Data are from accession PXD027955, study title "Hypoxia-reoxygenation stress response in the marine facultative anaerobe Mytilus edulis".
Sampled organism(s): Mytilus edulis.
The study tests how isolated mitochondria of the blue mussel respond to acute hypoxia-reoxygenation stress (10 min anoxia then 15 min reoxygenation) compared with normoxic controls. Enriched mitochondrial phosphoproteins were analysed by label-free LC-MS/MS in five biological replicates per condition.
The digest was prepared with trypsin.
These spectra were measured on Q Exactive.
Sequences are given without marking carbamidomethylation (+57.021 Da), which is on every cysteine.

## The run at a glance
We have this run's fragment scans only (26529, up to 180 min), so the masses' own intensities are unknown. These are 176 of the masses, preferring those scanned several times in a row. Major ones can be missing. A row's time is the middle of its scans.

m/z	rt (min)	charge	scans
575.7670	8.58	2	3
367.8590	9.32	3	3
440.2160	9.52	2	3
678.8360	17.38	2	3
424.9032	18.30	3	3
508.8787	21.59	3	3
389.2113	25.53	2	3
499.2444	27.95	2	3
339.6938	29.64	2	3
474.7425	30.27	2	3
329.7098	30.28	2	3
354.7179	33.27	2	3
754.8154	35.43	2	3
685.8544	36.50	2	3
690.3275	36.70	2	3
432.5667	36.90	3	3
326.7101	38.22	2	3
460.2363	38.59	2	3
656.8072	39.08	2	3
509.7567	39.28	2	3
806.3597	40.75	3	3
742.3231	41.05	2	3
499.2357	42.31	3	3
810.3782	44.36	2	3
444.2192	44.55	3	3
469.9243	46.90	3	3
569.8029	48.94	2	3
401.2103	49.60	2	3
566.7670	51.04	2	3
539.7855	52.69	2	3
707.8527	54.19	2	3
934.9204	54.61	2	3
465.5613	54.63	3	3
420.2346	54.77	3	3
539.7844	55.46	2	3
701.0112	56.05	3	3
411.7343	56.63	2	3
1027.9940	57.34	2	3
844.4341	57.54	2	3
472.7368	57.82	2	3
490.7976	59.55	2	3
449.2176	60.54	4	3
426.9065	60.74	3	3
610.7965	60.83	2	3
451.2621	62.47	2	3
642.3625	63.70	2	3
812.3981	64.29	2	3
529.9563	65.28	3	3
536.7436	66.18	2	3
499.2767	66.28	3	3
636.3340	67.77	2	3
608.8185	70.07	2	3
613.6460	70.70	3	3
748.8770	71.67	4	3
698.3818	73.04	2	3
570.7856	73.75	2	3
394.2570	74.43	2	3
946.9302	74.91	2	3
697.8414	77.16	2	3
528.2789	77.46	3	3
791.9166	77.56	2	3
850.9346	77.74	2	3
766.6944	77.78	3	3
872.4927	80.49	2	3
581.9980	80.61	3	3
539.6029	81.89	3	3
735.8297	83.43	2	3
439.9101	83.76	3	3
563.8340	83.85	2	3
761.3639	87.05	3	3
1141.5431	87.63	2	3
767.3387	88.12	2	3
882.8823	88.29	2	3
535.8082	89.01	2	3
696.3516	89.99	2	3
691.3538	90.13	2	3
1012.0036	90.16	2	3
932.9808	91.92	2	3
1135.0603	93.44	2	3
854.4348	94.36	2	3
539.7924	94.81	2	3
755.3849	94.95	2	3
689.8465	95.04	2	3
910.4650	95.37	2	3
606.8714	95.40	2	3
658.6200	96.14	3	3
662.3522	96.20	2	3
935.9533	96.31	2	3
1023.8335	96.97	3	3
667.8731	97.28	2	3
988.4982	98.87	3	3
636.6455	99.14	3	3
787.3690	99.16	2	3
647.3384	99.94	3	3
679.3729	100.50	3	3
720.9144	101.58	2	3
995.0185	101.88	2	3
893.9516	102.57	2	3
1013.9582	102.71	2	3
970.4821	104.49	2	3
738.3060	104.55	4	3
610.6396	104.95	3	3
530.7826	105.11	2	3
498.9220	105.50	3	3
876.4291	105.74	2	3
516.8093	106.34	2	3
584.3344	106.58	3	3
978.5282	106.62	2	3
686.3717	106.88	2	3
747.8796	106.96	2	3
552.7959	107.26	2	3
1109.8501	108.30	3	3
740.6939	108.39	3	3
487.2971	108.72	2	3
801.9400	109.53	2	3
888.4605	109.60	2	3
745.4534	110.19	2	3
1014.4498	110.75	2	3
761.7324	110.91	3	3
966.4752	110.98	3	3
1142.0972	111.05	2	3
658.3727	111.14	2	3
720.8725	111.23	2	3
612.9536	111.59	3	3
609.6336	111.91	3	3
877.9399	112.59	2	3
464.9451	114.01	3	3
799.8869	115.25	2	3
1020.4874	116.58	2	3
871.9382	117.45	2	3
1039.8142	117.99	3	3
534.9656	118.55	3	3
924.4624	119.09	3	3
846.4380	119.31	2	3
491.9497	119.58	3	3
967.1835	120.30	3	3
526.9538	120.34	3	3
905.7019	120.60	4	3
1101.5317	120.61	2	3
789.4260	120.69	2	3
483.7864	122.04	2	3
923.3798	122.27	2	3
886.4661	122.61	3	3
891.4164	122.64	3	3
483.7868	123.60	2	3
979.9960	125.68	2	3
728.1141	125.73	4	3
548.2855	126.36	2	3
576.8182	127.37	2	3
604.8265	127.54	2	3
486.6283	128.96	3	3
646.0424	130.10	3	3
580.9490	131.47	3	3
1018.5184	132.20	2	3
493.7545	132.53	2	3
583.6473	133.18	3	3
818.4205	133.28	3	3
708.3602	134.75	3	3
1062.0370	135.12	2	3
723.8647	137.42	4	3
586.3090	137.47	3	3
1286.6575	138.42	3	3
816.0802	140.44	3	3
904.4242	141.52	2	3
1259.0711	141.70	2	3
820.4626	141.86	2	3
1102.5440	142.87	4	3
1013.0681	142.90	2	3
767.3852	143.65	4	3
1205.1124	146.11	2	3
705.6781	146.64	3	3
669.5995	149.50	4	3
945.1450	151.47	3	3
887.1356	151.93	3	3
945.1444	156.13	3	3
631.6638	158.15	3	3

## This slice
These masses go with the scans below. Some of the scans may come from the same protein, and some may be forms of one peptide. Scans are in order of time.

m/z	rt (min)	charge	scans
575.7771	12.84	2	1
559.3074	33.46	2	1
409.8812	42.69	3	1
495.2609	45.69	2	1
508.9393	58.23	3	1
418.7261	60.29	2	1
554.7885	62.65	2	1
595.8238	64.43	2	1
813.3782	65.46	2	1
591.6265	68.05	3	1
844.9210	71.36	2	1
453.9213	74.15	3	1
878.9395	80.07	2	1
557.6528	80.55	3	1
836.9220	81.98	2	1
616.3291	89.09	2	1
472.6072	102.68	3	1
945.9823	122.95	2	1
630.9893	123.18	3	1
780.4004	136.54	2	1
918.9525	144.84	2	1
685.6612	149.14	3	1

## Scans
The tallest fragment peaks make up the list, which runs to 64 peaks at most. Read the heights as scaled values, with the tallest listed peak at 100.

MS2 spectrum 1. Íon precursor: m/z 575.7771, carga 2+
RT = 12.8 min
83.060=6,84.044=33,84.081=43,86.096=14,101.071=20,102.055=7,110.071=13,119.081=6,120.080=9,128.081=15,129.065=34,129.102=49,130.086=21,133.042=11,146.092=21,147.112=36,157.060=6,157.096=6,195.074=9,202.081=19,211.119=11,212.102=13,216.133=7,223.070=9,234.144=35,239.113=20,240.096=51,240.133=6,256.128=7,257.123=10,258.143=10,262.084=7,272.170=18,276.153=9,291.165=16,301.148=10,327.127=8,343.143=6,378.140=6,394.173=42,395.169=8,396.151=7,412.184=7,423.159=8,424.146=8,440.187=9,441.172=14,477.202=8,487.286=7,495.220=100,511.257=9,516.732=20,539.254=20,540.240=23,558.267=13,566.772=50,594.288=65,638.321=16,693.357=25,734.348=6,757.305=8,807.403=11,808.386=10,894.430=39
Ion assignments: 147.112: y1, 234.144: y2, 394.173: y3, 495.220: y4, 594.288: y5, 693.357: y6, 807.403: y7, 894.430: y8, 257.123: b2, 129.102: y1-H2O, 130.086: y1-NH3, 216.133: y2-H2O, 239.113: b2-H2O, 240.096: b2-NH3, 327.127: b3-NH3, 440.187: b4-H2O, 441.172: b4-NH3, 539.254: b5-H2O, 540.240: b5-NH3, 638.321: b6-H2O, 101.071: a1, 566.772: precursor-H2O^2, 202.081: SN internal, 262.084: TC internal, 301.148: SNV internal, 84.044: imm(Q-NH3), 84.081: imm(K-NH3), 133.042: imm(C(cam))
Best hit: QQSNVVTCSK
Reliability: almost certain
Lower-ranked matches: -
From: Inverted formin-2 (MEDL_12791, A0A8S3QS70)

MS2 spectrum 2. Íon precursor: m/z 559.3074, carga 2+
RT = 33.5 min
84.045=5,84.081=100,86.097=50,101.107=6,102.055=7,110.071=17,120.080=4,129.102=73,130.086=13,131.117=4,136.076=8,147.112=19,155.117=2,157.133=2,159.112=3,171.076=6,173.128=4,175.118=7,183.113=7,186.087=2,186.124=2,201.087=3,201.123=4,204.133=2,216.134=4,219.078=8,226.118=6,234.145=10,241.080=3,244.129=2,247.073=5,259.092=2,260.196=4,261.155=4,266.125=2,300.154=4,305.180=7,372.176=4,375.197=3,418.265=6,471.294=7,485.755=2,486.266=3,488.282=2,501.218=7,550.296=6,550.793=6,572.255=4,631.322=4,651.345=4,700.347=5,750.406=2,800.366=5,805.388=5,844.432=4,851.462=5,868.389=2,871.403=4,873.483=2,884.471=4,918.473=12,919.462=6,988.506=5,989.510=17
Ion assignments: 147.112: y1, 234.145: y2, 305.180: y3, 418.265: y4, 805.388: y7, 918.473: y8, 989.510: y9, 700.347: b6, 884.471: b8, 129.102: y1-H2O, 130.086: y1-NH3, 216.134: y2-H2O, 183.113: b2-NH3, 101.107: a1, 550.296: precursor-H2O^2, 550.793: precursor-NH3^2, 372.176: LEE internal, 501.218: LEEE internal, 84.045: imm(E-H2O), 84.081: imm(K-NH3), 86.097: imm(L/I), 102.055: imm(E)
Best hit: KALEEEIASK
Reliability: almost certain
Lower-ranked matches: -
From: Ras GTPase-activating-like protein IQGAP1,Ras GTPase-activating-like protein IQGAP3,Ras GTPase-activating-like protein IQGAP2 (MEDL_30399, A0A8S3S8P5)

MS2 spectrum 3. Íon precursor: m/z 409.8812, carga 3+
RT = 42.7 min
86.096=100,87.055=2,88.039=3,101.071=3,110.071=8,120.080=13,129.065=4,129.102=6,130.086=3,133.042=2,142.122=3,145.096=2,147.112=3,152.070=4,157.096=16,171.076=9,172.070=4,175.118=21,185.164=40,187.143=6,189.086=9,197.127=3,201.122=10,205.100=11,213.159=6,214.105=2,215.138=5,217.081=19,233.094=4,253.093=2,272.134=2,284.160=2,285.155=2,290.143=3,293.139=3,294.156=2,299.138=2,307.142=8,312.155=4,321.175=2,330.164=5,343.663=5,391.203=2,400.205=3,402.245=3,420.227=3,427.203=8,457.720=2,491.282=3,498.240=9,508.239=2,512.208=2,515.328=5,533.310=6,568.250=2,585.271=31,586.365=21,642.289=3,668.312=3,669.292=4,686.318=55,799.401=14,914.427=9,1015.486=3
Ion assignments: 175.118: y1, 290.143: y2, 427.203: y3, 214.105: y3^2, 498.240: y4, 585.271: y5, 293.139: y5^2, 686.318: y6, 343.663: y6^2, 799.401: y7, 400.205: y7^2, 914.427: y8, 457.720: y8^2, 508.239: y9^2, 213.159: b2, 272.134: y2-H2O, 205.100: y3-H2O^2, 568.250: y5-NH3, 668.312: y6-H2O, 669.292: y6-NH3, 391.203: y7-H2O^2, 185.164: a2, 171.076: TS-H2O internal, 187.143: IT-CO internal, 189.086: TS internal, 197.127: IT-H2O internal, 215.138: IT internal, 217.081: TD internal, 253.093: HD internal, 312.155: ITD-H2O internal, 330.164: ITD internal, 86.096: imm(L/I), 88.039: imm(D), 110.071: imm(H)
Best hit: VITDITSAHDR
Reliability: almost certain
Lower-ranked matches: -
From: Ras GTPase-activating-like protein IQGAP1,Ras GTPase-activating-like protein IQGAP3,Ras GTPase-activating-like protein IQGAP2 (MEDL_30399, A0A8S3S8P5)

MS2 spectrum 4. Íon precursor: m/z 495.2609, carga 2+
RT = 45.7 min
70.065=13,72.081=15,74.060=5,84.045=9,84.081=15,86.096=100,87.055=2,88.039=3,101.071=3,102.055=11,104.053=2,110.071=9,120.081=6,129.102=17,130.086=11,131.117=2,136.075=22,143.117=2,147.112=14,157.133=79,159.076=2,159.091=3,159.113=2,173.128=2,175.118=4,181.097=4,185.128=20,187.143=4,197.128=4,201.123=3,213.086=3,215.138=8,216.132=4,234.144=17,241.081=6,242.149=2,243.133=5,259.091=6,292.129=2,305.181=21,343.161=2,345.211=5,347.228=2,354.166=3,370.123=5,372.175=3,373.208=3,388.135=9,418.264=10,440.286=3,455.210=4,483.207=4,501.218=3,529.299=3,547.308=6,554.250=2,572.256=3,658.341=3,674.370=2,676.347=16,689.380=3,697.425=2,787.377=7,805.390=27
Against scan 2, the neutral mass is about 128.09 Da lighter. The peaks in common include that scan's y1, y2, y3, y4 and y7. Moved by the same mass: that scan's b6 to 572.256 (b5 here).
Ion assignments: 147.112: y1, 234.144: y2, 305.181: y3, 418.264: y4, 547.308: y5, 676.347: y6, 805.390: y7, 185.128: b2, 572.256: b5, 129.102: y1-H2O, 130.086: y1-NH3, 216.132: y2-H2O, 201.123: y4-NH3^2, 529.299: y5-H2O, 658.341: y6-H2O, 787.377: y7-H2O, 157.133: a2, 159.076: AS internal, 215.138: LE-CO internal, 241.081: EE-H2O internal, 243.133: LE internal, 259.091: EE internal, 354.166: LEE-H2O internal, 370.123: EEE-H2O internal, 372.175: LEE internal, 388.135: EEE internal, 501.218: LEEE internal, 84.045: imm(E-H2O), 84.081: imm(K-NH3), 86.096: imm(L/I), 102.055: imm(E)
Best hit: ALEEEIASK
Reliability: almost certain
Lower-ranked matches: -
From: Ras GTPase-activating-like protein IQGAP1,Ras GTPase-activating-like protein IQGAP3,Ras GTPase-activating-like protein IQGAP2 (MEDL_30399, A0A8S3S8P5)

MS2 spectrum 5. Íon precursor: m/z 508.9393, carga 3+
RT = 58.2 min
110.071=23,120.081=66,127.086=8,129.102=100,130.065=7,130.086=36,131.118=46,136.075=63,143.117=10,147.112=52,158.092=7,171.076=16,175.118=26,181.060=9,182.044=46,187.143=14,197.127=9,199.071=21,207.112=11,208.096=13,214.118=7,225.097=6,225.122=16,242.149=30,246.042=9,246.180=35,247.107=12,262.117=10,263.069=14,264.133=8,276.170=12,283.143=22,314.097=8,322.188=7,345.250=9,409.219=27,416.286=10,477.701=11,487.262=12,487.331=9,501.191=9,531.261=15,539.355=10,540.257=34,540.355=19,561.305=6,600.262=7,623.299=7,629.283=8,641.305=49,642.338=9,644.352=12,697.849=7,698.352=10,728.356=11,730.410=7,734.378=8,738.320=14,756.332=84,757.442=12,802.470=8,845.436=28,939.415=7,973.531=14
Ion assignments: 147.112: y1, 246.180: y2, 345.250: y3, 416.286: y4, 487.331: y5, 730.410: y7, 845.436: y8, 973.531: y9, 487.262: y9^2, 642.338: y11^2, 242.149: b2, 129.102: y1-H2O, 130.086: y1-NH3, 697.849: y12-NH3^2, 225.122: b2-NH3, 120.081: imm(F), 136.075: imm(Y), 698.352: y12-NH3^2 13C
Best hit: LQYFKDNEAAVVK
Reliability: almost certain
Lower-ranked matches: -
From: Ras GTPase-activating-like protein IQGAP1,Ras GTPase-activating-like protein IQGAP3,Ras GTPase-activating-like protein IQGAP2 (MEDL_30399, A0A8S3S8P5)
Likely co-fragmented peptide: DM[Oxidation]DTMSFR (2+, m/z 509.70): 175.118: y1, 263.069: b2, 322.188: y2, 409.219: y3, 540.257: y4, 641.305: y5, 756.332: y6

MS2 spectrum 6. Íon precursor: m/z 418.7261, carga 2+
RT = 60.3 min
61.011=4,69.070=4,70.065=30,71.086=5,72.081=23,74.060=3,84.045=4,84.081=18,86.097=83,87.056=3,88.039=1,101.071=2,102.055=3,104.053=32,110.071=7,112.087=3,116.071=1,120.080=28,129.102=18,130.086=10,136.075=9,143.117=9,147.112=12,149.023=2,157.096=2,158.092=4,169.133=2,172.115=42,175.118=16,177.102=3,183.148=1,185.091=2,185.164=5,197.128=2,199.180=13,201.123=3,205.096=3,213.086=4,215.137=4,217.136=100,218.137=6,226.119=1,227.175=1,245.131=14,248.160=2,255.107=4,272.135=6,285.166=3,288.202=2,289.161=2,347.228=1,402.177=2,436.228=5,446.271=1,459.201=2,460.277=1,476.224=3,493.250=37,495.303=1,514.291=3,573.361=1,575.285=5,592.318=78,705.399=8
Ion assignments: 175.118: y1, 289.161: y2, 436.228: y3, 493.250: y4, 592.318: y5, 705.399: y6, 245.131: b2, 158.092: y1-NH3, 272.135: y2-NH3, 476.224: y4-NH3, 217.136: a2, 129.102: VG-CO internal, 157.096: VG internal, 177.102: GF-CO internal, 205.096: GF internal, 72.081: imm(V), 86.097: imm(L/I), 87.056: imm(N), 104.053: imm(M), 112.087: imm(R-NH3), 120.080: imm(F), 218.137: a2 13C
Best hit: MIVGFNR
Reliability: almost certain
Lower-ranked matches: -
From: Ras GTPase-activating-like protein IQGAP1,Ras GTPase-activating-like protein IQGAP3,Ras GTPase-activating-like protein IQGAP2 (MEDL_30399, A0A8S3S8P5)

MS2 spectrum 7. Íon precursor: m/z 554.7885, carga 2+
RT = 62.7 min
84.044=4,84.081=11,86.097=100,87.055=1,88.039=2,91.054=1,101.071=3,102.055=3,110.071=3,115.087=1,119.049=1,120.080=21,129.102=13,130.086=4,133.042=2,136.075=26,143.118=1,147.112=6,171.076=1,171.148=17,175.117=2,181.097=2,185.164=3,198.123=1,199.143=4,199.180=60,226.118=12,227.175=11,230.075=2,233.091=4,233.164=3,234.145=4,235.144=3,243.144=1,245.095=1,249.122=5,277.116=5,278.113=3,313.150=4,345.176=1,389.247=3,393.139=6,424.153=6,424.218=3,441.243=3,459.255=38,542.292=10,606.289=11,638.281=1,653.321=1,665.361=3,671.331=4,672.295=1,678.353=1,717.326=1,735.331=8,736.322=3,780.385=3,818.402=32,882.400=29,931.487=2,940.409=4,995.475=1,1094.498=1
Ion assignments: 147.112: y1, 234.145: y2, 459.255: y4, 606.289: y5, 735.331: y6, 882.400: y7, 995.475: y8, 227.175: b2, 129.102: y1-H2O, 130.086: y1-NH3, 345.176: y3-NH3, 441.243: y4-H2O, 542.292: y5-CH4SO, 671.331: y6-CH4SO, 717.326: y6-H2O, 818.402: y7-CH4SO, 931.487: y8-CH4SO, 199.180: a2, 198.123: PQ-CO internal, 226.118: PQ internal, 245.095: M[Oxidation]P internal, 249.122: FE-CO internal, 277.116: FE internal, 313.150: PQS internal, 424.153: FEM[Oxidation] internal, 84.044: imm(E-H2O), 84.081: imm(K-NH3), 86.097: imm(L/I), 101.071: imm(Q), 102.055: imm(E), 120.080: imm(F)
Best hit: LIFEM[Oxidation]PQSK
Reliability: almost certain
Lower-ranked matches: -
From: Ras GTPase-activating-like protein IQGAP1,Ras GTPase-activating-like protein IQGAP3,Ras GTPase-activating-like protein IQGAP2 (MEDL_30399, A0A8S3S8P5)

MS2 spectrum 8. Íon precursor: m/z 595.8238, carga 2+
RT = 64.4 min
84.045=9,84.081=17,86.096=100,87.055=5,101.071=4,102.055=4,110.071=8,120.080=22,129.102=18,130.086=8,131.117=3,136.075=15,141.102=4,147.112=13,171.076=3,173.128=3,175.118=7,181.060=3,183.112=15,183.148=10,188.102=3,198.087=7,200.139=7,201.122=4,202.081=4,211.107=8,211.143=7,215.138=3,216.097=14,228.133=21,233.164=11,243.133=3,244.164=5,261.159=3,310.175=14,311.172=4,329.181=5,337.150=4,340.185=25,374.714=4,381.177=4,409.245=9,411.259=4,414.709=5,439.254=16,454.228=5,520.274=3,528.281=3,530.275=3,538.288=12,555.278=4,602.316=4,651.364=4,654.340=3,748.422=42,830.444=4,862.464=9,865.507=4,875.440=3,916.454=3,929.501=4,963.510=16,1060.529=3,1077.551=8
Ion assignments: 147.112: y1, 310.175: y2, 409.245: y3, 538.288: y4, 651.364: y5, 748.422: y6, 374.714: y6^2, 862.464: y7, 963.510: y8, 1077.551: y9, 228.133: b2, 329.181: b3, 129.102: y1-H2O, 130.086: y1-NH3, 520.274: y4-H2O, 1060.529: y9-NH3, 530.275: y9-H2O^2, 211.107: b2-NH3, 311.172: b3-H2O, 200.139: a2, 183.148: PI-CO internal, 188.102: NT-CO internal, 198.087: NT-H2O internal, 211.143: PI internal, 215.138: IE-CO internal, 216.097: NT internal, 243.133: IE internal, 340.185: PIE internal, 439.254: PIEV internal, 454.228: NPIE internal, 602.316: PIEVY internal, 84.045: imm(E-H2O), 84.081: imm(K-NH3), 86.096: imm(L/I), 87.055: imm(N), 102.055: imm(E), 136.075: imm(Y)
Best hit: INTNPIEVYK
Reliability: almost certain
Lower-ranked matches: -
From: Ras GTPase-activating-like protein IQGAP1,Ras GTPase-activating-like protein IQGAP3,Ras GTPase-activating-like protein IQGAP2 (MEDL_30399, A0A8S3S8P5)

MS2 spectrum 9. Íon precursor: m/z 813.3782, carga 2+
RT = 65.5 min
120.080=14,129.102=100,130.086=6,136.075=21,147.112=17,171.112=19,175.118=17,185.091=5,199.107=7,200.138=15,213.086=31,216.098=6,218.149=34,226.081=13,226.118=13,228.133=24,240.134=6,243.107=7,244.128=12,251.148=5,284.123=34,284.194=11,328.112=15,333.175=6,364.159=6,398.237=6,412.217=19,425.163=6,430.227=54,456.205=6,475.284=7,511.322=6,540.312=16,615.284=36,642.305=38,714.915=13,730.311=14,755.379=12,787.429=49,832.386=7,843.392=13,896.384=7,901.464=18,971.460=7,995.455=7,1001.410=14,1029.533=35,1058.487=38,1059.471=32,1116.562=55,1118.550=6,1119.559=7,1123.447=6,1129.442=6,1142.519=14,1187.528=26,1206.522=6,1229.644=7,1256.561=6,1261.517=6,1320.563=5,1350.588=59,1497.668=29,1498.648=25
Ion assignments: 175.118: y1, 615.284: y4, 730.311: y5, 843.392: y6, 971.460: y7, 1058.487: y8, 1187.528: y9, 1350.588: y10, 1497.668: y11, 1320.563: b10-NH3, 120.080: imm(F), 136.075: imm(Y)
Best hit: KFYESQIDYYNR
Reliability: highly likely
Lower-ranked matches: -
From: Ras GTPase-activating-like protein IQGAP1,Ras GTPase-activating-like protein IQGAP3,Ras GTPase-activating-like protein IQGAP2 (MEDL_30399, A0A8S3S8P5)
Likely co-fragmented peptide: AVLNLSGANPSQTVQK (2+, m/z 813.94): 147.112: y1, 171.112: b2, 284.194: b3, 398.237: b4, 475.284: y4, 511.322: b5, 787.429: y7, 901.464: y8, 1029.533: y10, 1116.562: y11, 1229.644: y12

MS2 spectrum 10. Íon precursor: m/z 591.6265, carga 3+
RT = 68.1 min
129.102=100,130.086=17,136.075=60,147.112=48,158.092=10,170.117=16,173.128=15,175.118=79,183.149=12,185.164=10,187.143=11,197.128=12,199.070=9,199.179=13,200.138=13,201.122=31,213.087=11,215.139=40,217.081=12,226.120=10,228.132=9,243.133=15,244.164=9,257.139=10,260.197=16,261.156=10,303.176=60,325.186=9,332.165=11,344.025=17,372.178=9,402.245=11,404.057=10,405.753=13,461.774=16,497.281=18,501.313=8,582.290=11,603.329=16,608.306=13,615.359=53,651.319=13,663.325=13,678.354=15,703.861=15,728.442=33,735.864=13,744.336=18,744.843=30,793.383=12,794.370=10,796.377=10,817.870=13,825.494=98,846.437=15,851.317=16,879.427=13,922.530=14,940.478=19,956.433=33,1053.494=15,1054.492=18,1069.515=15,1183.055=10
Ion assignments: 175.118: y1, 303.176: y2, 402.245: y3, 501.313: y4, 615.359: y5, 728.442: y6, 825.494: y7, 922.530: y8, 461.774: y8^2, 332.165: b3, 851.317: b7, 158.092: y1-NH3, 325.186: PLN internal
Best hit: ALM[Oxidation]M[Oxidation]EENPPLNVVQR
Reliability: almost certain
Lower-ranked matches: -
From: Ras GTPase-activating-like protein IQGAP1,Ras GTPase-activating-like protein IQGAP3,Ras GTPase-activating-like protein IQGAP2 (MEDL_30399, A0A8S3S8P5)

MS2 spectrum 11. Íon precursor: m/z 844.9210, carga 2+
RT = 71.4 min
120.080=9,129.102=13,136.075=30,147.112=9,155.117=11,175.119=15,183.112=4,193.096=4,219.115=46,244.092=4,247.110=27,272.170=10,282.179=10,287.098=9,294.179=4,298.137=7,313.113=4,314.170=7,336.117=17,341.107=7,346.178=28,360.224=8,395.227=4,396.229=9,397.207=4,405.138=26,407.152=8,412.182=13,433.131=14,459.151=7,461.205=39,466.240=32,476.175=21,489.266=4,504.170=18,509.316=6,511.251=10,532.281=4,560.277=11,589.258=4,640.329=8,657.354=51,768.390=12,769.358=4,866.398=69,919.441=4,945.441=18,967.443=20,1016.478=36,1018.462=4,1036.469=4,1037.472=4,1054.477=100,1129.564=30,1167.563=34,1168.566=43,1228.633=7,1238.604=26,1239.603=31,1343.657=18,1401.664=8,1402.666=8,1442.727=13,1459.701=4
Ion assignments: 147.112: y1, 360.224: y3, 489.266: y4, 657.354: y6, 945.441: y8, 1016.478: y9, 1129.564: y10, 1228.633: y11, 1343.657: y12, 1442.727: y13, 247.110: b2, 346.178: b3, 461.205: b4, 560.277: b5, 129.102: y1-H2O, 640.329: y6-NH3, 768.390: y7-NH3, 183.112: b2-CH4SO, 282.179: b3-CH4SO, 397.207: b4-CH4SO, 219.115: a2, 532.281: a5, 298.137: PAE internal, 314.170: VVD internal, 412.182: PAEN internal, 511.251: PAENV internal
Best hit: M[Oxidation]VVDVIACQPAENVK
Reliability: almost certain
Lower-ranked matches: -
From: Ras GTPase-activating-like protein IQGAP1,Ras GTPase-activating-like protein IQGAP3,Ras GTPase-activating-like protein IQGAP2 (MEDL_30399, A0A8S3S8P5)

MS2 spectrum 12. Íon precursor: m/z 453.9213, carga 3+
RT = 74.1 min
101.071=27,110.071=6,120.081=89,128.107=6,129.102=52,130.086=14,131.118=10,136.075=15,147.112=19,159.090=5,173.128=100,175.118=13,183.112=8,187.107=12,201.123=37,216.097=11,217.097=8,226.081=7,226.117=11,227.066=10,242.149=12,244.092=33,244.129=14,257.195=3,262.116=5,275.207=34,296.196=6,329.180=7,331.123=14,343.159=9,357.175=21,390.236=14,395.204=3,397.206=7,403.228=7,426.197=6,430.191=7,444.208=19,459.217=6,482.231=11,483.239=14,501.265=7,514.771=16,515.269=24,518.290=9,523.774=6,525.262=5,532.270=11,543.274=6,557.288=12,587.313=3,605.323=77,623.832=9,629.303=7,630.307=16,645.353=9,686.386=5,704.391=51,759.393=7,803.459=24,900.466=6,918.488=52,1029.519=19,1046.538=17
Ion assignments: 147.112: y1, 275.207: y2, 390.236: y3, 518.290: y4, 605.323: y5, 704.391: y6, 803.459: y7, 918.488: y8, 1046.538: y9, 523.774: y9^2, 623.832: y11^2, 201.123: b2, 557.288: b5, 129.102: y1-H2O, 130.086: y1-NH3, 257.195: y2-H2O, 187.107: y3-NH3^2, 501.265: y4-NH3, 587.313: y5-H2O, 686.386: y6-H2O, 900.466: y8-H2O, 1029.519: y9-NH3, 514.771: y9-H2O^2, 183.112: b2-H2O, 296.196: b3-H2O, 173.128: a2, 216.097: SQ internal, 242.149: LQ internal, 244.092: QD internal, 244.129: DK internal, 329.180: SLQ internal, 331.123: SQD internal, 343.159: QDV internal, 357.175: LQD internal, 430.191: VSQD internal, 444.208: SLQD internal, 459.217: SQDK internal, 101.071: imm(Q)
Best hit: ISLQDVVSQDKK
Reliability: almost certain
Lower-ranked matches: -
From: Ras GTPase-activating-like protein IQGAP1,Ras GTPase-activating-like protein IQGAP3,Ras GTPase-activating-like protein IQGAP2 (MEDL_30399, A0A8S3S8P5)

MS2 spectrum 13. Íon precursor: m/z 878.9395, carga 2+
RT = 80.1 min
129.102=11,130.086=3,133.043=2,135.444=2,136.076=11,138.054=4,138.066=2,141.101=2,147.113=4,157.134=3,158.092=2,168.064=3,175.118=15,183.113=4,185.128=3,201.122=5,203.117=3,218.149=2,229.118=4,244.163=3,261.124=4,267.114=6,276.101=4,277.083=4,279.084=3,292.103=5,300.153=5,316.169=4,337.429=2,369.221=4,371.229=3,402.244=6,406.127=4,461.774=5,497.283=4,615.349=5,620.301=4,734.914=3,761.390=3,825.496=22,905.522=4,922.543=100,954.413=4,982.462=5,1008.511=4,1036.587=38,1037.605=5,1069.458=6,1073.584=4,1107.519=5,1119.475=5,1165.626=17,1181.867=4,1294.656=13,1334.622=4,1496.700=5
Compared with scan 10, this peptide measures about 15.99 Da lighter. The peaks in common include that scan's y1, y3, y5, y7, y8 and y8^2. Shifted by that mass: scan 10's b3 to 316.169.
Ion assignments: 175.118: y1, 402.244: y3, 615.349: y5, 825.496: y7, 922.543: y8, 461.774: y8^2, 1036.587: y9, 1165.626: y10, 1294.656: y11, 185.128: b2, 316.169: b3, 158.092: y1-NH3, 905.522: y8-NH3, 157.134: a2, 277.083: M[Oxidation]E internal, 279.084: MM[Oxidation] internal, 406.127: M[Oxidation]EE internal
Best hit: ALMM[Oxidation]EENPPLNVVQR
Reliability: almost certain
Lower-ranked matches: -
From: Ras GTPase-activating-like protein IQGAP1,Ras GTPase-activating-like protein IQGAP3,Ras GTPase-activating-like protein IQGAP2 (MEDL_30399, A0A8S3S8P5)

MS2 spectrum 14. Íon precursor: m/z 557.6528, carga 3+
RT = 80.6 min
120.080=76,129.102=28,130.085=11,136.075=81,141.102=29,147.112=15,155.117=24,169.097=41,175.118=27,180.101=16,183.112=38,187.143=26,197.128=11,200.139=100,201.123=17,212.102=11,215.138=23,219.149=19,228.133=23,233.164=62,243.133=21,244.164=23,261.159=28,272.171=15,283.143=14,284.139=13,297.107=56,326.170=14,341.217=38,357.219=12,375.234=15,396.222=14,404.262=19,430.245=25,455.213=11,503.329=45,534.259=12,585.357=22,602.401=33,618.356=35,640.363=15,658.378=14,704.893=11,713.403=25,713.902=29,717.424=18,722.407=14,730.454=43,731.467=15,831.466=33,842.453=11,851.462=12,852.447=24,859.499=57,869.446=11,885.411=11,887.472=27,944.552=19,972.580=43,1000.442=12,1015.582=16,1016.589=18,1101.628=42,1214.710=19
Ion assignments: 147.112: y1, 404.262: y3, 503.329: y4, 602.401: y5, 730.454: y6, 859.499: y7, 430.245: y7^2, 972.580: y8, 1101.628: y9, 1214.710: y10, 658.378: y11^2, 722.407: y12^2, 228.133: b2, 129.102: y1-H2O, 130.085: y1-NH3, 357.219: y6-NH3^2, 713.403: y12-H2O^2, 713.902: y12-NH3^2, 200.139: a2
Best hit: NLQTLELEQVVTRK
Reliability: almost certain
Lower-ranked matches: -
From: Ras GTPase-activating-like protein IQGAP1,Ras GTPase-activating-like protein IQGAP3,Ras GTPase-activating-like protein IQGAP2 (MEDL_30399, A0A8S3S8P5)

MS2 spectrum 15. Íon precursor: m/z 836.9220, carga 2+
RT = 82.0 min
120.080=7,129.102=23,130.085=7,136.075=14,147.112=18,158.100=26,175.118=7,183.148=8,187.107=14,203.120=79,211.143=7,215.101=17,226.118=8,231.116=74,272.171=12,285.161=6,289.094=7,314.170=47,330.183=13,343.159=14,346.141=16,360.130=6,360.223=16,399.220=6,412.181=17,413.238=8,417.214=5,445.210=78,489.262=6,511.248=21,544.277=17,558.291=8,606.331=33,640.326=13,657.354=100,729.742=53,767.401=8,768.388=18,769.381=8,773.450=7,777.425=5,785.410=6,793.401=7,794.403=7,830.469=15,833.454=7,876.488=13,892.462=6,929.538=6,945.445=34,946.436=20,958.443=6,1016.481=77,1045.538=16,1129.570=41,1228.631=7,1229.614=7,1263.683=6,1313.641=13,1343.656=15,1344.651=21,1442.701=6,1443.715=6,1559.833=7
Relative to scan 11, the neutral mass is about 16.00 Da lighter. The peaks in common include that scan's y1, y3, y4, y8, y10, y11 and y12. Shifted by that mass: scan 11's b2 to 231.116, b3 to 330.183, b4 to 445.210, b5 to 544.277.
Ion assignments: 147.112: y1, 360.223: y3, 489.262: y4, 785.410: y7, 945.445: y8, 1129.570: y10, 1228.631: y11, 1343.656: y12, 231.116: b2, 330.183: b3, 445.210: b4, 544.277: b5, 657.354: b6, 1016.481: b9, 129.102: y1-H2O, 130.085: y1-NH3, 640.326: y6-NH3, 767.401: y7-H2O, 768.388: y7-NH3, 203.120: a2, 417.214: a4, 187.107: VD-CO internal, 215.101: VD internal, 226.118: QP internal, 289.094: CQ internal, 314.170: VVD internal, 343.159: ENV internal, 360.130: ACQ internal, 399.220: DVIA internal, 412.181: PAEN internal, 413.238: VVDV internal, 511.248: PAENV internal, 1344.651: y12 13C
Best hit: MVVDVIACQPAENVK
Reliability: almost certain
Lower-ranked matches: -
From: Ras GTPase-activating-like protein IQGAP1,Ras GTPase-activating-like protein IQGAP3,Ras GTPase-activating-like protein IQGAP2 (MEDL_30399, A0A8S3S8P5)

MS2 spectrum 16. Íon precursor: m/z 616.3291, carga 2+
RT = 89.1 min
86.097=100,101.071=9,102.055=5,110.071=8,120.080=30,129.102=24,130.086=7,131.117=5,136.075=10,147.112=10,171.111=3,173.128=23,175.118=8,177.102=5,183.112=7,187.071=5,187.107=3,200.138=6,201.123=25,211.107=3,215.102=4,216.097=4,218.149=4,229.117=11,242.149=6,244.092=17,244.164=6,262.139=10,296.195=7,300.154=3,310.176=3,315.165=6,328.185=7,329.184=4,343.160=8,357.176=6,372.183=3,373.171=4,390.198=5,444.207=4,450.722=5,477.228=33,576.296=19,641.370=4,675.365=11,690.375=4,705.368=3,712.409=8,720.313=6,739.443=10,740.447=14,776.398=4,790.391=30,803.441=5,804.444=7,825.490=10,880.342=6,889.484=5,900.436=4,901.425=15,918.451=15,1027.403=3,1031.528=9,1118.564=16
Against scan 12, this peptide measures about 128.10 Da lighter. The peaks in common include scan 12's b2 and y1. Moved by the same mass: that scan's y3 to 262.139 (y2 here), y4 to 390.198 (y3 here), y5 to 477.228 (y4 here), y6 to 576.296 (y5 here), y7 to 675.365 (y6 here).
Ion assignments: 147.112: y1, 262.139: y2, 390.198: y3, 477.228: y4, 576.296: y5, 675.365: y6, 790.391: y7, 918.451: y8, 1031.528: y9, 1118.564: y10, 201.123: b2, 129.102: y1-H2O, 130.086: y1-NH3, 372.183: y3-H2O, 373.171: y3-NH3, 329.184: y6-H2O^2, 900.436: y8-H2O, 901.425: y8-NH3, 450.722: y8-H2O^2, 183.112: b2-H2O, 296.195: b3-H2O, 173.128: a2, 187.107: VS internal, 215.102: DV internal, 216.097: SQ internal, 242.149: LQ internal, 244.092: QD internal, 315.165: VSQ internal, 343.160: QDV internal, 357.176: LQD internal, 444.207: SLQD internal, 86.097: imm(L/I), 101.071: imm(Q)
Best hit: ISLQDVVSQDK
Reliability: almost certain
Lower-ranked matches: -
From: Ras GTPase-activating-like protein IQGAP1,Ras GTPase-activating-like protein IQGAP3,Ras GTPase-activating-like protein IQGAP2 (MEDL_30399, A0A8S3S8P5)

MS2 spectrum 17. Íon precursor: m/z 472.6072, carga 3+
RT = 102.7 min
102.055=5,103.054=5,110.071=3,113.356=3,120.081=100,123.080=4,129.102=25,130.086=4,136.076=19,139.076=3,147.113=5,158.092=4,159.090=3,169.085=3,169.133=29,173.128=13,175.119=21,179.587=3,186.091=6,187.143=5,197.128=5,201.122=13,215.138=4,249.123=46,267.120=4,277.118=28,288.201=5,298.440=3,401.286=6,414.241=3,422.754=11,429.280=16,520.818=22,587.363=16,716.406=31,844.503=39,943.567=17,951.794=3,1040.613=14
Ion assignments: 175.119: y1, 288.201: y2, 401.286: y3, 587.363: y4, 716.406: y5, 844.503: y6, 422.754: y6^2, 943.567: y7, 1040.613: y8, 520.818: y8^2, 277.118: b2, 158.092: y1-NH3, 414.241: y6-NH3^2, 249.123: a2, 169.133: VP-CO internal, 197.128: VP internal, 102.055: imm(E), 120.081: imm(F), 159.090: imm(W)
Best hit: FEVPVKEWIIR
Reliability: almost certain
Lower-ranked matches: -
From: Constitutive coactivator of PPAR-gamma-like protein 1,Constitutive coactivator of PPAR-gamma-like protein 2 (MEDL_65602, A0A8S3VKE3)

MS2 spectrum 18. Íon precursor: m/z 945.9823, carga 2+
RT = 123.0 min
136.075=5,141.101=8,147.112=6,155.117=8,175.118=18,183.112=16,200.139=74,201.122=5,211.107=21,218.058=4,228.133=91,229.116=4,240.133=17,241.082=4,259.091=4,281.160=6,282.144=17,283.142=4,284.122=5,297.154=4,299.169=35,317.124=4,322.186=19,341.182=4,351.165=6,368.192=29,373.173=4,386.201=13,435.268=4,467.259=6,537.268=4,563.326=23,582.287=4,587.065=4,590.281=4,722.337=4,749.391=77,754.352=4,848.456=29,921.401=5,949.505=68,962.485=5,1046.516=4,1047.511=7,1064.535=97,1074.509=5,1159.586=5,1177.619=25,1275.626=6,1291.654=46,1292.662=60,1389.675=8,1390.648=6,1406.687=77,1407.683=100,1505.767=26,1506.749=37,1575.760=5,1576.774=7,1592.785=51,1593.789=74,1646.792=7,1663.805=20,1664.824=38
Ion assignments: 175.118: y1, 322.186: y2, 435.268: y3, 563.326: y4, 749.391: y6, 848.456: y7, 949.505: y8, 1064.535: y9, 1177.619: y10, 1291.654: y11, 1406.687: y12, 1505.767: y13, 1592.785: y14, 1663.805: y15, 228.133: b2, 299.169: b3, 386.201: b4, 1046.516: y9-H2O, 1047.511: y9-NH3, 1389.675: y12-NH3, 1575.760: y14-NH3, 1646.792: y15-NH3, 211.107: b2-NH3, 281.160: b3-H2O, 282.144: b3-NH3, 368.192: b4-H2O, 467.259: b5-H2O, 582.287: b6-H2O, 200.139: a2, 183.112: TV-H2O internal, 201.122: TV internal, 229.116: LD internal, 373.173: ASVD internal, 1292.662: y11 13C, 1407.683: y12 13C, 1576.774: y14-NH3 13C, 1593.789: y14 13C
Best hit: NLASVDNLDTVGEQIFR
Reliability: almost certain
Lower-ranked matches: -
From: Constitutive coactivator of PPAR-gamma-like protein 1,Constitutive coactivator of PPAR-gamma-like protein 2 (MEDL_65602, A0A8S3VKE3)

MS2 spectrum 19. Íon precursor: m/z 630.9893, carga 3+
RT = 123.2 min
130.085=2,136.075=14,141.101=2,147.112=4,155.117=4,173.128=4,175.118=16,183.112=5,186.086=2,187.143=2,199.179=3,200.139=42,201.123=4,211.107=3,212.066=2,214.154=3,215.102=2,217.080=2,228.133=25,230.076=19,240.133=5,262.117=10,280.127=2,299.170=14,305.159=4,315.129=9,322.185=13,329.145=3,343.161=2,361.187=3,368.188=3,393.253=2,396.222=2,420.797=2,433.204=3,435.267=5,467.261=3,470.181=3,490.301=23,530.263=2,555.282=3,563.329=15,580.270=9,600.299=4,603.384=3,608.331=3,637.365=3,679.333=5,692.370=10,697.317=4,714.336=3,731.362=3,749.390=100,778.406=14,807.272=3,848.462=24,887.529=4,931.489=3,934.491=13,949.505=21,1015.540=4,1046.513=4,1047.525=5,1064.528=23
Same neutral mass as scan 18, at another charge and at about the same time. Recurring here: that scan's y1, y2, y3, y4, y6, y7, y8 and y9.
Ion assignments: 175.118: y1, 322.185: y2, 435.267: y3, 563.329: y4, 692.370: y5, 749.390: y6, 848.462: y7, 949.505: y8, 1064.528: y9, 555.282: y15^3, 228.133: b2, 299.170: b3, 600.299: b6, 714.336: b7, 305.159: y2-NH3, 931.489: y8-H2O, 1046.513: y9-H2O, 211.107: b2-NH3, 368.188: b4-H2O, 467.261: b5-H2O, 697.317: b7-NH3, 200.139: a2, 173.128: TV-CO internal, 183.112: TV-H2O internal, 201.123: TV internal, 215.102: VD internal, 217.080: DT internal, 230.076: DN internal, 315.129: GEQ internal, 329.145: VDN internal, 343.161: DNL internal, 1047.525: y9-H2O 13C
Best hit: NLASVDNLDTVGEQIFR
Reliability: almost certain
Lower-ranked matches: -
From: Constitutive coactivator of PPAR-gamma-like protein 1,Constitutive coactivator of PPAR-gamma-like protein 2 (MEDL_65602, A0A8S3VKE3)

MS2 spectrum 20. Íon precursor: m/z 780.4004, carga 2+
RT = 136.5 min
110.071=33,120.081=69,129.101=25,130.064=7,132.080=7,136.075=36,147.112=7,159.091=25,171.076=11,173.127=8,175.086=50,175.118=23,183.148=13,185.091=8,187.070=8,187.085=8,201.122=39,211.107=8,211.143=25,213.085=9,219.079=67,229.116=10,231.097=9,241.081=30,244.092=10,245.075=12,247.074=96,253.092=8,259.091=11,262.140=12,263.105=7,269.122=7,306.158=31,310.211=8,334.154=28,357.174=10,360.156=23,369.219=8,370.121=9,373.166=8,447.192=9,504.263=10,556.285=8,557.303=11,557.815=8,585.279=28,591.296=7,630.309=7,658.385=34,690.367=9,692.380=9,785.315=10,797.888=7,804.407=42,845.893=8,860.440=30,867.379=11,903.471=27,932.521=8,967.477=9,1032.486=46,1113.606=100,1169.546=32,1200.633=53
Ion assignments: 147.112: y1, 262.140: y2, 504.263: y4, 690.367: y6, 804.407: y7, 903.471: y8, 1113.606: y10, 557.303: y10^2, 1200.633: y11, 247.074: b2, 360.156: b3, 447.192: b4, 129.101: y1-H2O, 373.166: y3-H2O, 219.079: a2, 310.211: PLV internal
Best hit: DMLSPLVNSVIEDK
Reliability: almost certain
Lower-ranked matches: -
From: Ras GTPase-activating-like protein IQGAP1,Ras GTPase-activating-like protein IQGAP3,Ras GTPase-activating-like protein IQGAP2 (MEDL_30399, A0A8S3S8P5)

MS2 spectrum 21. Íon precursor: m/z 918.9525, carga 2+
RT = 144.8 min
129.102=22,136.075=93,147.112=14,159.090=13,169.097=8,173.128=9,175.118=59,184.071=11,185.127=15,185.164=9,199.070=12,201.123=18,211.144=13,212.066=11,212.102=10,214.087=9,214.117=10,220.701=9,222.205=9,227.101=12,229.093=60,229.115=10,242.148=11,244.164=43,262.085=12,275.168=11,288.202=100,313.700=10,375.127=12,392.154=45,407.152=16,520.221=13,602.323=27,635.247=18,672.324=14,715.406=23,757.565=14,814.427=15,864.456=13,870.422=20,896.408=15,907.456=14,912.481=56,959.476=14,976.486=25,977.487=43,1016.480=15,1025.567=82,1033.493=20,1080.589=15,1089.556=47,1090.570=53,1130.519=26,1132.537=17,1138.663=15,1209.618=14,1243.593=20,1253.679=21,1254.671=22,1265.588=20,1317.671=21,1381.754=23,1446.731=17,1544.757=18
Ion assignments: 175.118: y1, 288.202: y2, 602.323: y5, 715.406: y6, 976.486: y8, 1089.556: y9, 1317.671: y11, 229.093: b2, 392.154: b3, 520.221: b4, 635.247: b5, 912.481: y8-CH4SO, 1025.567: y9-CH4SO, 1253.679: y11-CH4SO, 212.066: b2-NH3, 375.127: b3-NH3, 407.152: YQD internal, 136.075: imm(Y)
Best hit: NNYQDIINM[Oxidation]IAQDIR
Reliability: almost certain
Lower-ranked matches: -
From: Ras GTPase-activating-like protein IQGAP1,Ras GTPase-activating-like protein IQGAP3,Ras GTPase-activating-like protein IQGAP2 (MEDL_30399, A0A8S3S8P5)

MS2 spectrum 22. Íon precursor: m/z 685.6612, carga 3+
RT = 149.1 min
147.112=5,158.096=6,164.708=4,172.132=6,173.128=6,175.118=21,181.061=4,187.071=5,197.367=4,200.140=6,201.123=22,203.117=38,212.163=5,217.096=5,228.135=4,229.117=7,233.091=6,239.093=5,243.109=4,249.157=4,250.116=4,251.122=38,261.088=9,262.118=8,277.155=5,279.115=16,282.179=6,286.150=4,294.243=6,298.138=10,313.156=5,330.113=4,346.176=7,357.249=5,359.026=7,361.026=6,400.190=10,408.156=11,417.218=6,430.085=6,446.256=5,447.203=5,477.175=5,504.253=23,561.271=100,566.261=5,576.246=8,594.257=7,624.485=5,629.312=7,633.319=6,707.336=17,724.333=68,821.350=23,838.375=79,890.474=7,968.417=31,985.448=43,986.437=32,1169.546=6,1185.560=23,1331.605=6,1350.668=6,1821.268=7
Ion assignments: 175.118: y1, 417.218: y3, 504.253: y4, 561.271: y5, 724.333: y6, 838.375: y7, 985.448: y8, 1185.560: y10, 279.115: b2, 408.156: b3, 594.257: b5, 707.336: b6, 286.150: y2-NH3, 400.190: y3-NH3, 821.350: y7-NH3, 968.417: y8-NH3, 1331.605: y11-NH3, 477.175: b4-H2O, 576.246: b5-H2O, 251.122: a2, 566.261: a5, 173.128: SL-CO internal, 201.123: SL internal, 243.109: NQ internal, 249.157: IY-CO internal, 261.088: ME internal, 262.118: FN internal, 277.155: IY internal
Best hit: FMESVIYSLFNYGSNQR
Reliability: almost certain
Lower-ranked matches: -
From: Ras GTPase-activating-like protein IQGAP1,Ras GTPase-activating-like protein IQGAP3,Ras GTPase-activating-like protein IQGAP2 (MEDL_30399, A0A8S3S8P5)

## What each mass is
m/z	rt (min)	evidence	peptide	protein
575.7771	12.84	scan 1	QQSNVVTCSK	Inverted formin-2 (A0A8S3QS70)
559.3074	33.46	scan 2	KALEEEIASK	Ras GTPase-activating-like protein IQGAP1,Ras GTPase-activating-like protein IQGAP3,Ras GTPase-activating-like protein IQGAP2 (A0A8S3S8P5)
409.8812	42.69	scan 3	VITDITSAHDR	Ras GTPase-activating-like protein IQGAP1,Ras GTPase-activating-like protein IQGAP3,Ras GTPase-activating-like protein IQGAP2 (A0A8S3S8P5)
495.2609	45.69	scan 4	ALEEEIASK	Ras GTPase-activating-like protein IQGAP1,Ras GTPase-activating-like protein IQGAP3,Ras GTPase-activating-like protein IQGAP2 (A0A8S3S8P5)
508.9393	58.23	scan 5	LQYFKDNEAAVVK	Ras GTPase-activating-like protein IQGAP1,Ras GTPase-activating-like protein IQGAP3,Ras GTPase-activating-like protein IQGAP2 (A0A8S3S8P5)
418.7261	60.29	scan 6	MIVGFNR	Ras GTPase-activating-like protein IQGAP1,Ras GTPase-activating-like protein IQGAP3,Ras GTPase-activating-like protein IQGAP2 (A0A8S3S8P5)
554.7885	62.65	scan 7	LIFEM[Oxidation]PQSK	Ras GTPase-activating-like protein IQGAP1,Ras GTPase-activating-like protein IQGAP3,Ras GTPase-activating-like protein IQGAP2 (A0A8S3S8P5)
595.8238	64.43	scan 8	INTNPIEVYK	Ras GTPase-activating-like protein IQGAP1,Ras GTPase-activating-like protein IQGAP3,Ras GTPase-activating-like protein IQGAP2 (A0A8S3S8P5)
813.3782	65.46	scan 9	KFYESQIDYYNR	Ras GTPase-activating-like protein IQGAP1,Ras GTPase-activating-like protein IQGAP3,Ras GTPase-activating-like protein IQGAP2 (A0A8S3S8P5)
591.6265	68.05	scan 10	ALM[Oxidation]M[Oxidation]EENPPLNVVQR	Ras GTPase-activating-like protein IQGAP1,Ras GTPase-activating-like protein IQGAP3,Ras GTPase-activating-like protein IQGAP2 (A0A8S3S8P5)
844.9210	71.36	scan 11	M[Oxidation]VVDVIACQPAENVK	Ras GTPase-activating-like protein IQGAP1,Ras GTPase-activating-like protein IQGAP3,Ras GTPase-activating-like protein IQGAP2 (A0A8S3S8P5)
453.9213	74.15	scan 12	ISLQDVVSQDKK	Ras GTPase-activating-like protein IQGAP1,Ras GTPase-activating-like protein IQGAP3,Ras GTPase-activating-like protein IQGAP2 (A0A8S3S8P5)
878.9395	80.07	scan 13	ALMM[Oxidation]EENPPLNVVQR	Ras GTPase-activating-like protein IQGAP1,Ras GTPase-activating-like protein IQGAP3,Ras GTPase-activating-like protein IQGAP2 (A0A8S3S8P5)
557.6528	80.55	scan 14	NLQTLELEQVVTRK	Ras GTPase-activating-like protein IQGAP1,Ras GTPase-activating-like protein IQGAP3,Ras GTPase-activating-like protein IQGAP2 (A0A8S3S8P5)
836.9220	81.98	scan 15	MVVDVIACQPAENVK	Ras GTPase-activating-like protein IQGAP1,Ras GTPase-activating-like protein IQGAP3,Ras GTPase-activating-like protein IQGAP2 (A0A8S3S8P5)
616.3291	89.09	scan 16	ISLQDVVSQDK	Ras GTPase-activating-like protein IQGAP1,Ras GTPase-activating-like protein IQGAP3,Ras GTPase-activating-like protein IQGAP2 (A0A8S3S8P5)
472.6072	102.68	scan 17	FEVPVKEWIIR	Constitutive coactivator of PPAR-gamma-like protein 1,Constitutive coactivator of PPAR-gamma-like protein 2 (A0A8S3VKE3)
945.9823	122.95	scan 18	NLASVDNLDTVGEQIFR	Constitutive coactivator of PPAR-gamma-like protein 1,Constitutive coactivator of PPAR-gamma-like protein 2 (A0A8S3VKE3)
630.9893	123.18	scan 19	NLASVDNLDTVGEQIFR	Constitutive coactivator of PPAR-gamma-like protein 1,Constitutive coactivator of PPAR-gamma-like protein 2 (A0A8S3VKE3)
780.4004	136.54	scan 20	DMLSPLVNSVIEDK	Ras GTPase-activating-like protein IQGAP1,Ras GTPase-activating-like protein IQGAP3,Ras GTPase-activating-like protein IQGAP2 (A0A8S3S8P5)
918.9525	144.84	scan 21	NNYQDIINM[Oxidation]IAQDIR	Ras GTPase-activating-like protein IQGAP1,Ras GTPase-activating-like protein IQGAP3,Ras GTPase-activating-like protein IQGAP2 (A0A8S3S8P5)
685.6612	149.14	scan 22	FMESVIYSLFNYGSNQR	Ras GTPase-activating-like protein IQGAP1,Ras GTPase-activating-like protein IQGAP3,Ras GTPase-activating-like protein IQGAP2 (A0A8S3S8P5)

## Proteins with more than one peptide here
- Scans 2, 3, 4, 5, 6, 7, 8, 9, 10, 11, 12, 13, 14, 15, 16, 20, 21 and 22: 16 peptides of Ras GTPase-activating-like protein IQGAP1,Ras GTPase-activating-like protein IQGAP3,Ras GTPase-activating-like protein IQGAP2 (MEDL_30399, A0A8S3S8P5). These scans cover residues 519-529, 620-632, 648-662, 716-727, 772-780, 784-800, 811-820, 837-843, 853-866, 870-879, 1158-1172, 1233-1261 and 1289-1300 of its 1441 residues.
- Scans 17, 18 and 19: 2 peptides of Constitutive coactivator of PPAR-gamma-like protein 1,Constitutive coactivator of PPAR-gamma-like protein 2 (MEDL_65602, A0A8S3VKE3). These scans cover residues 285-301 and 544-554 of its 1119 residues.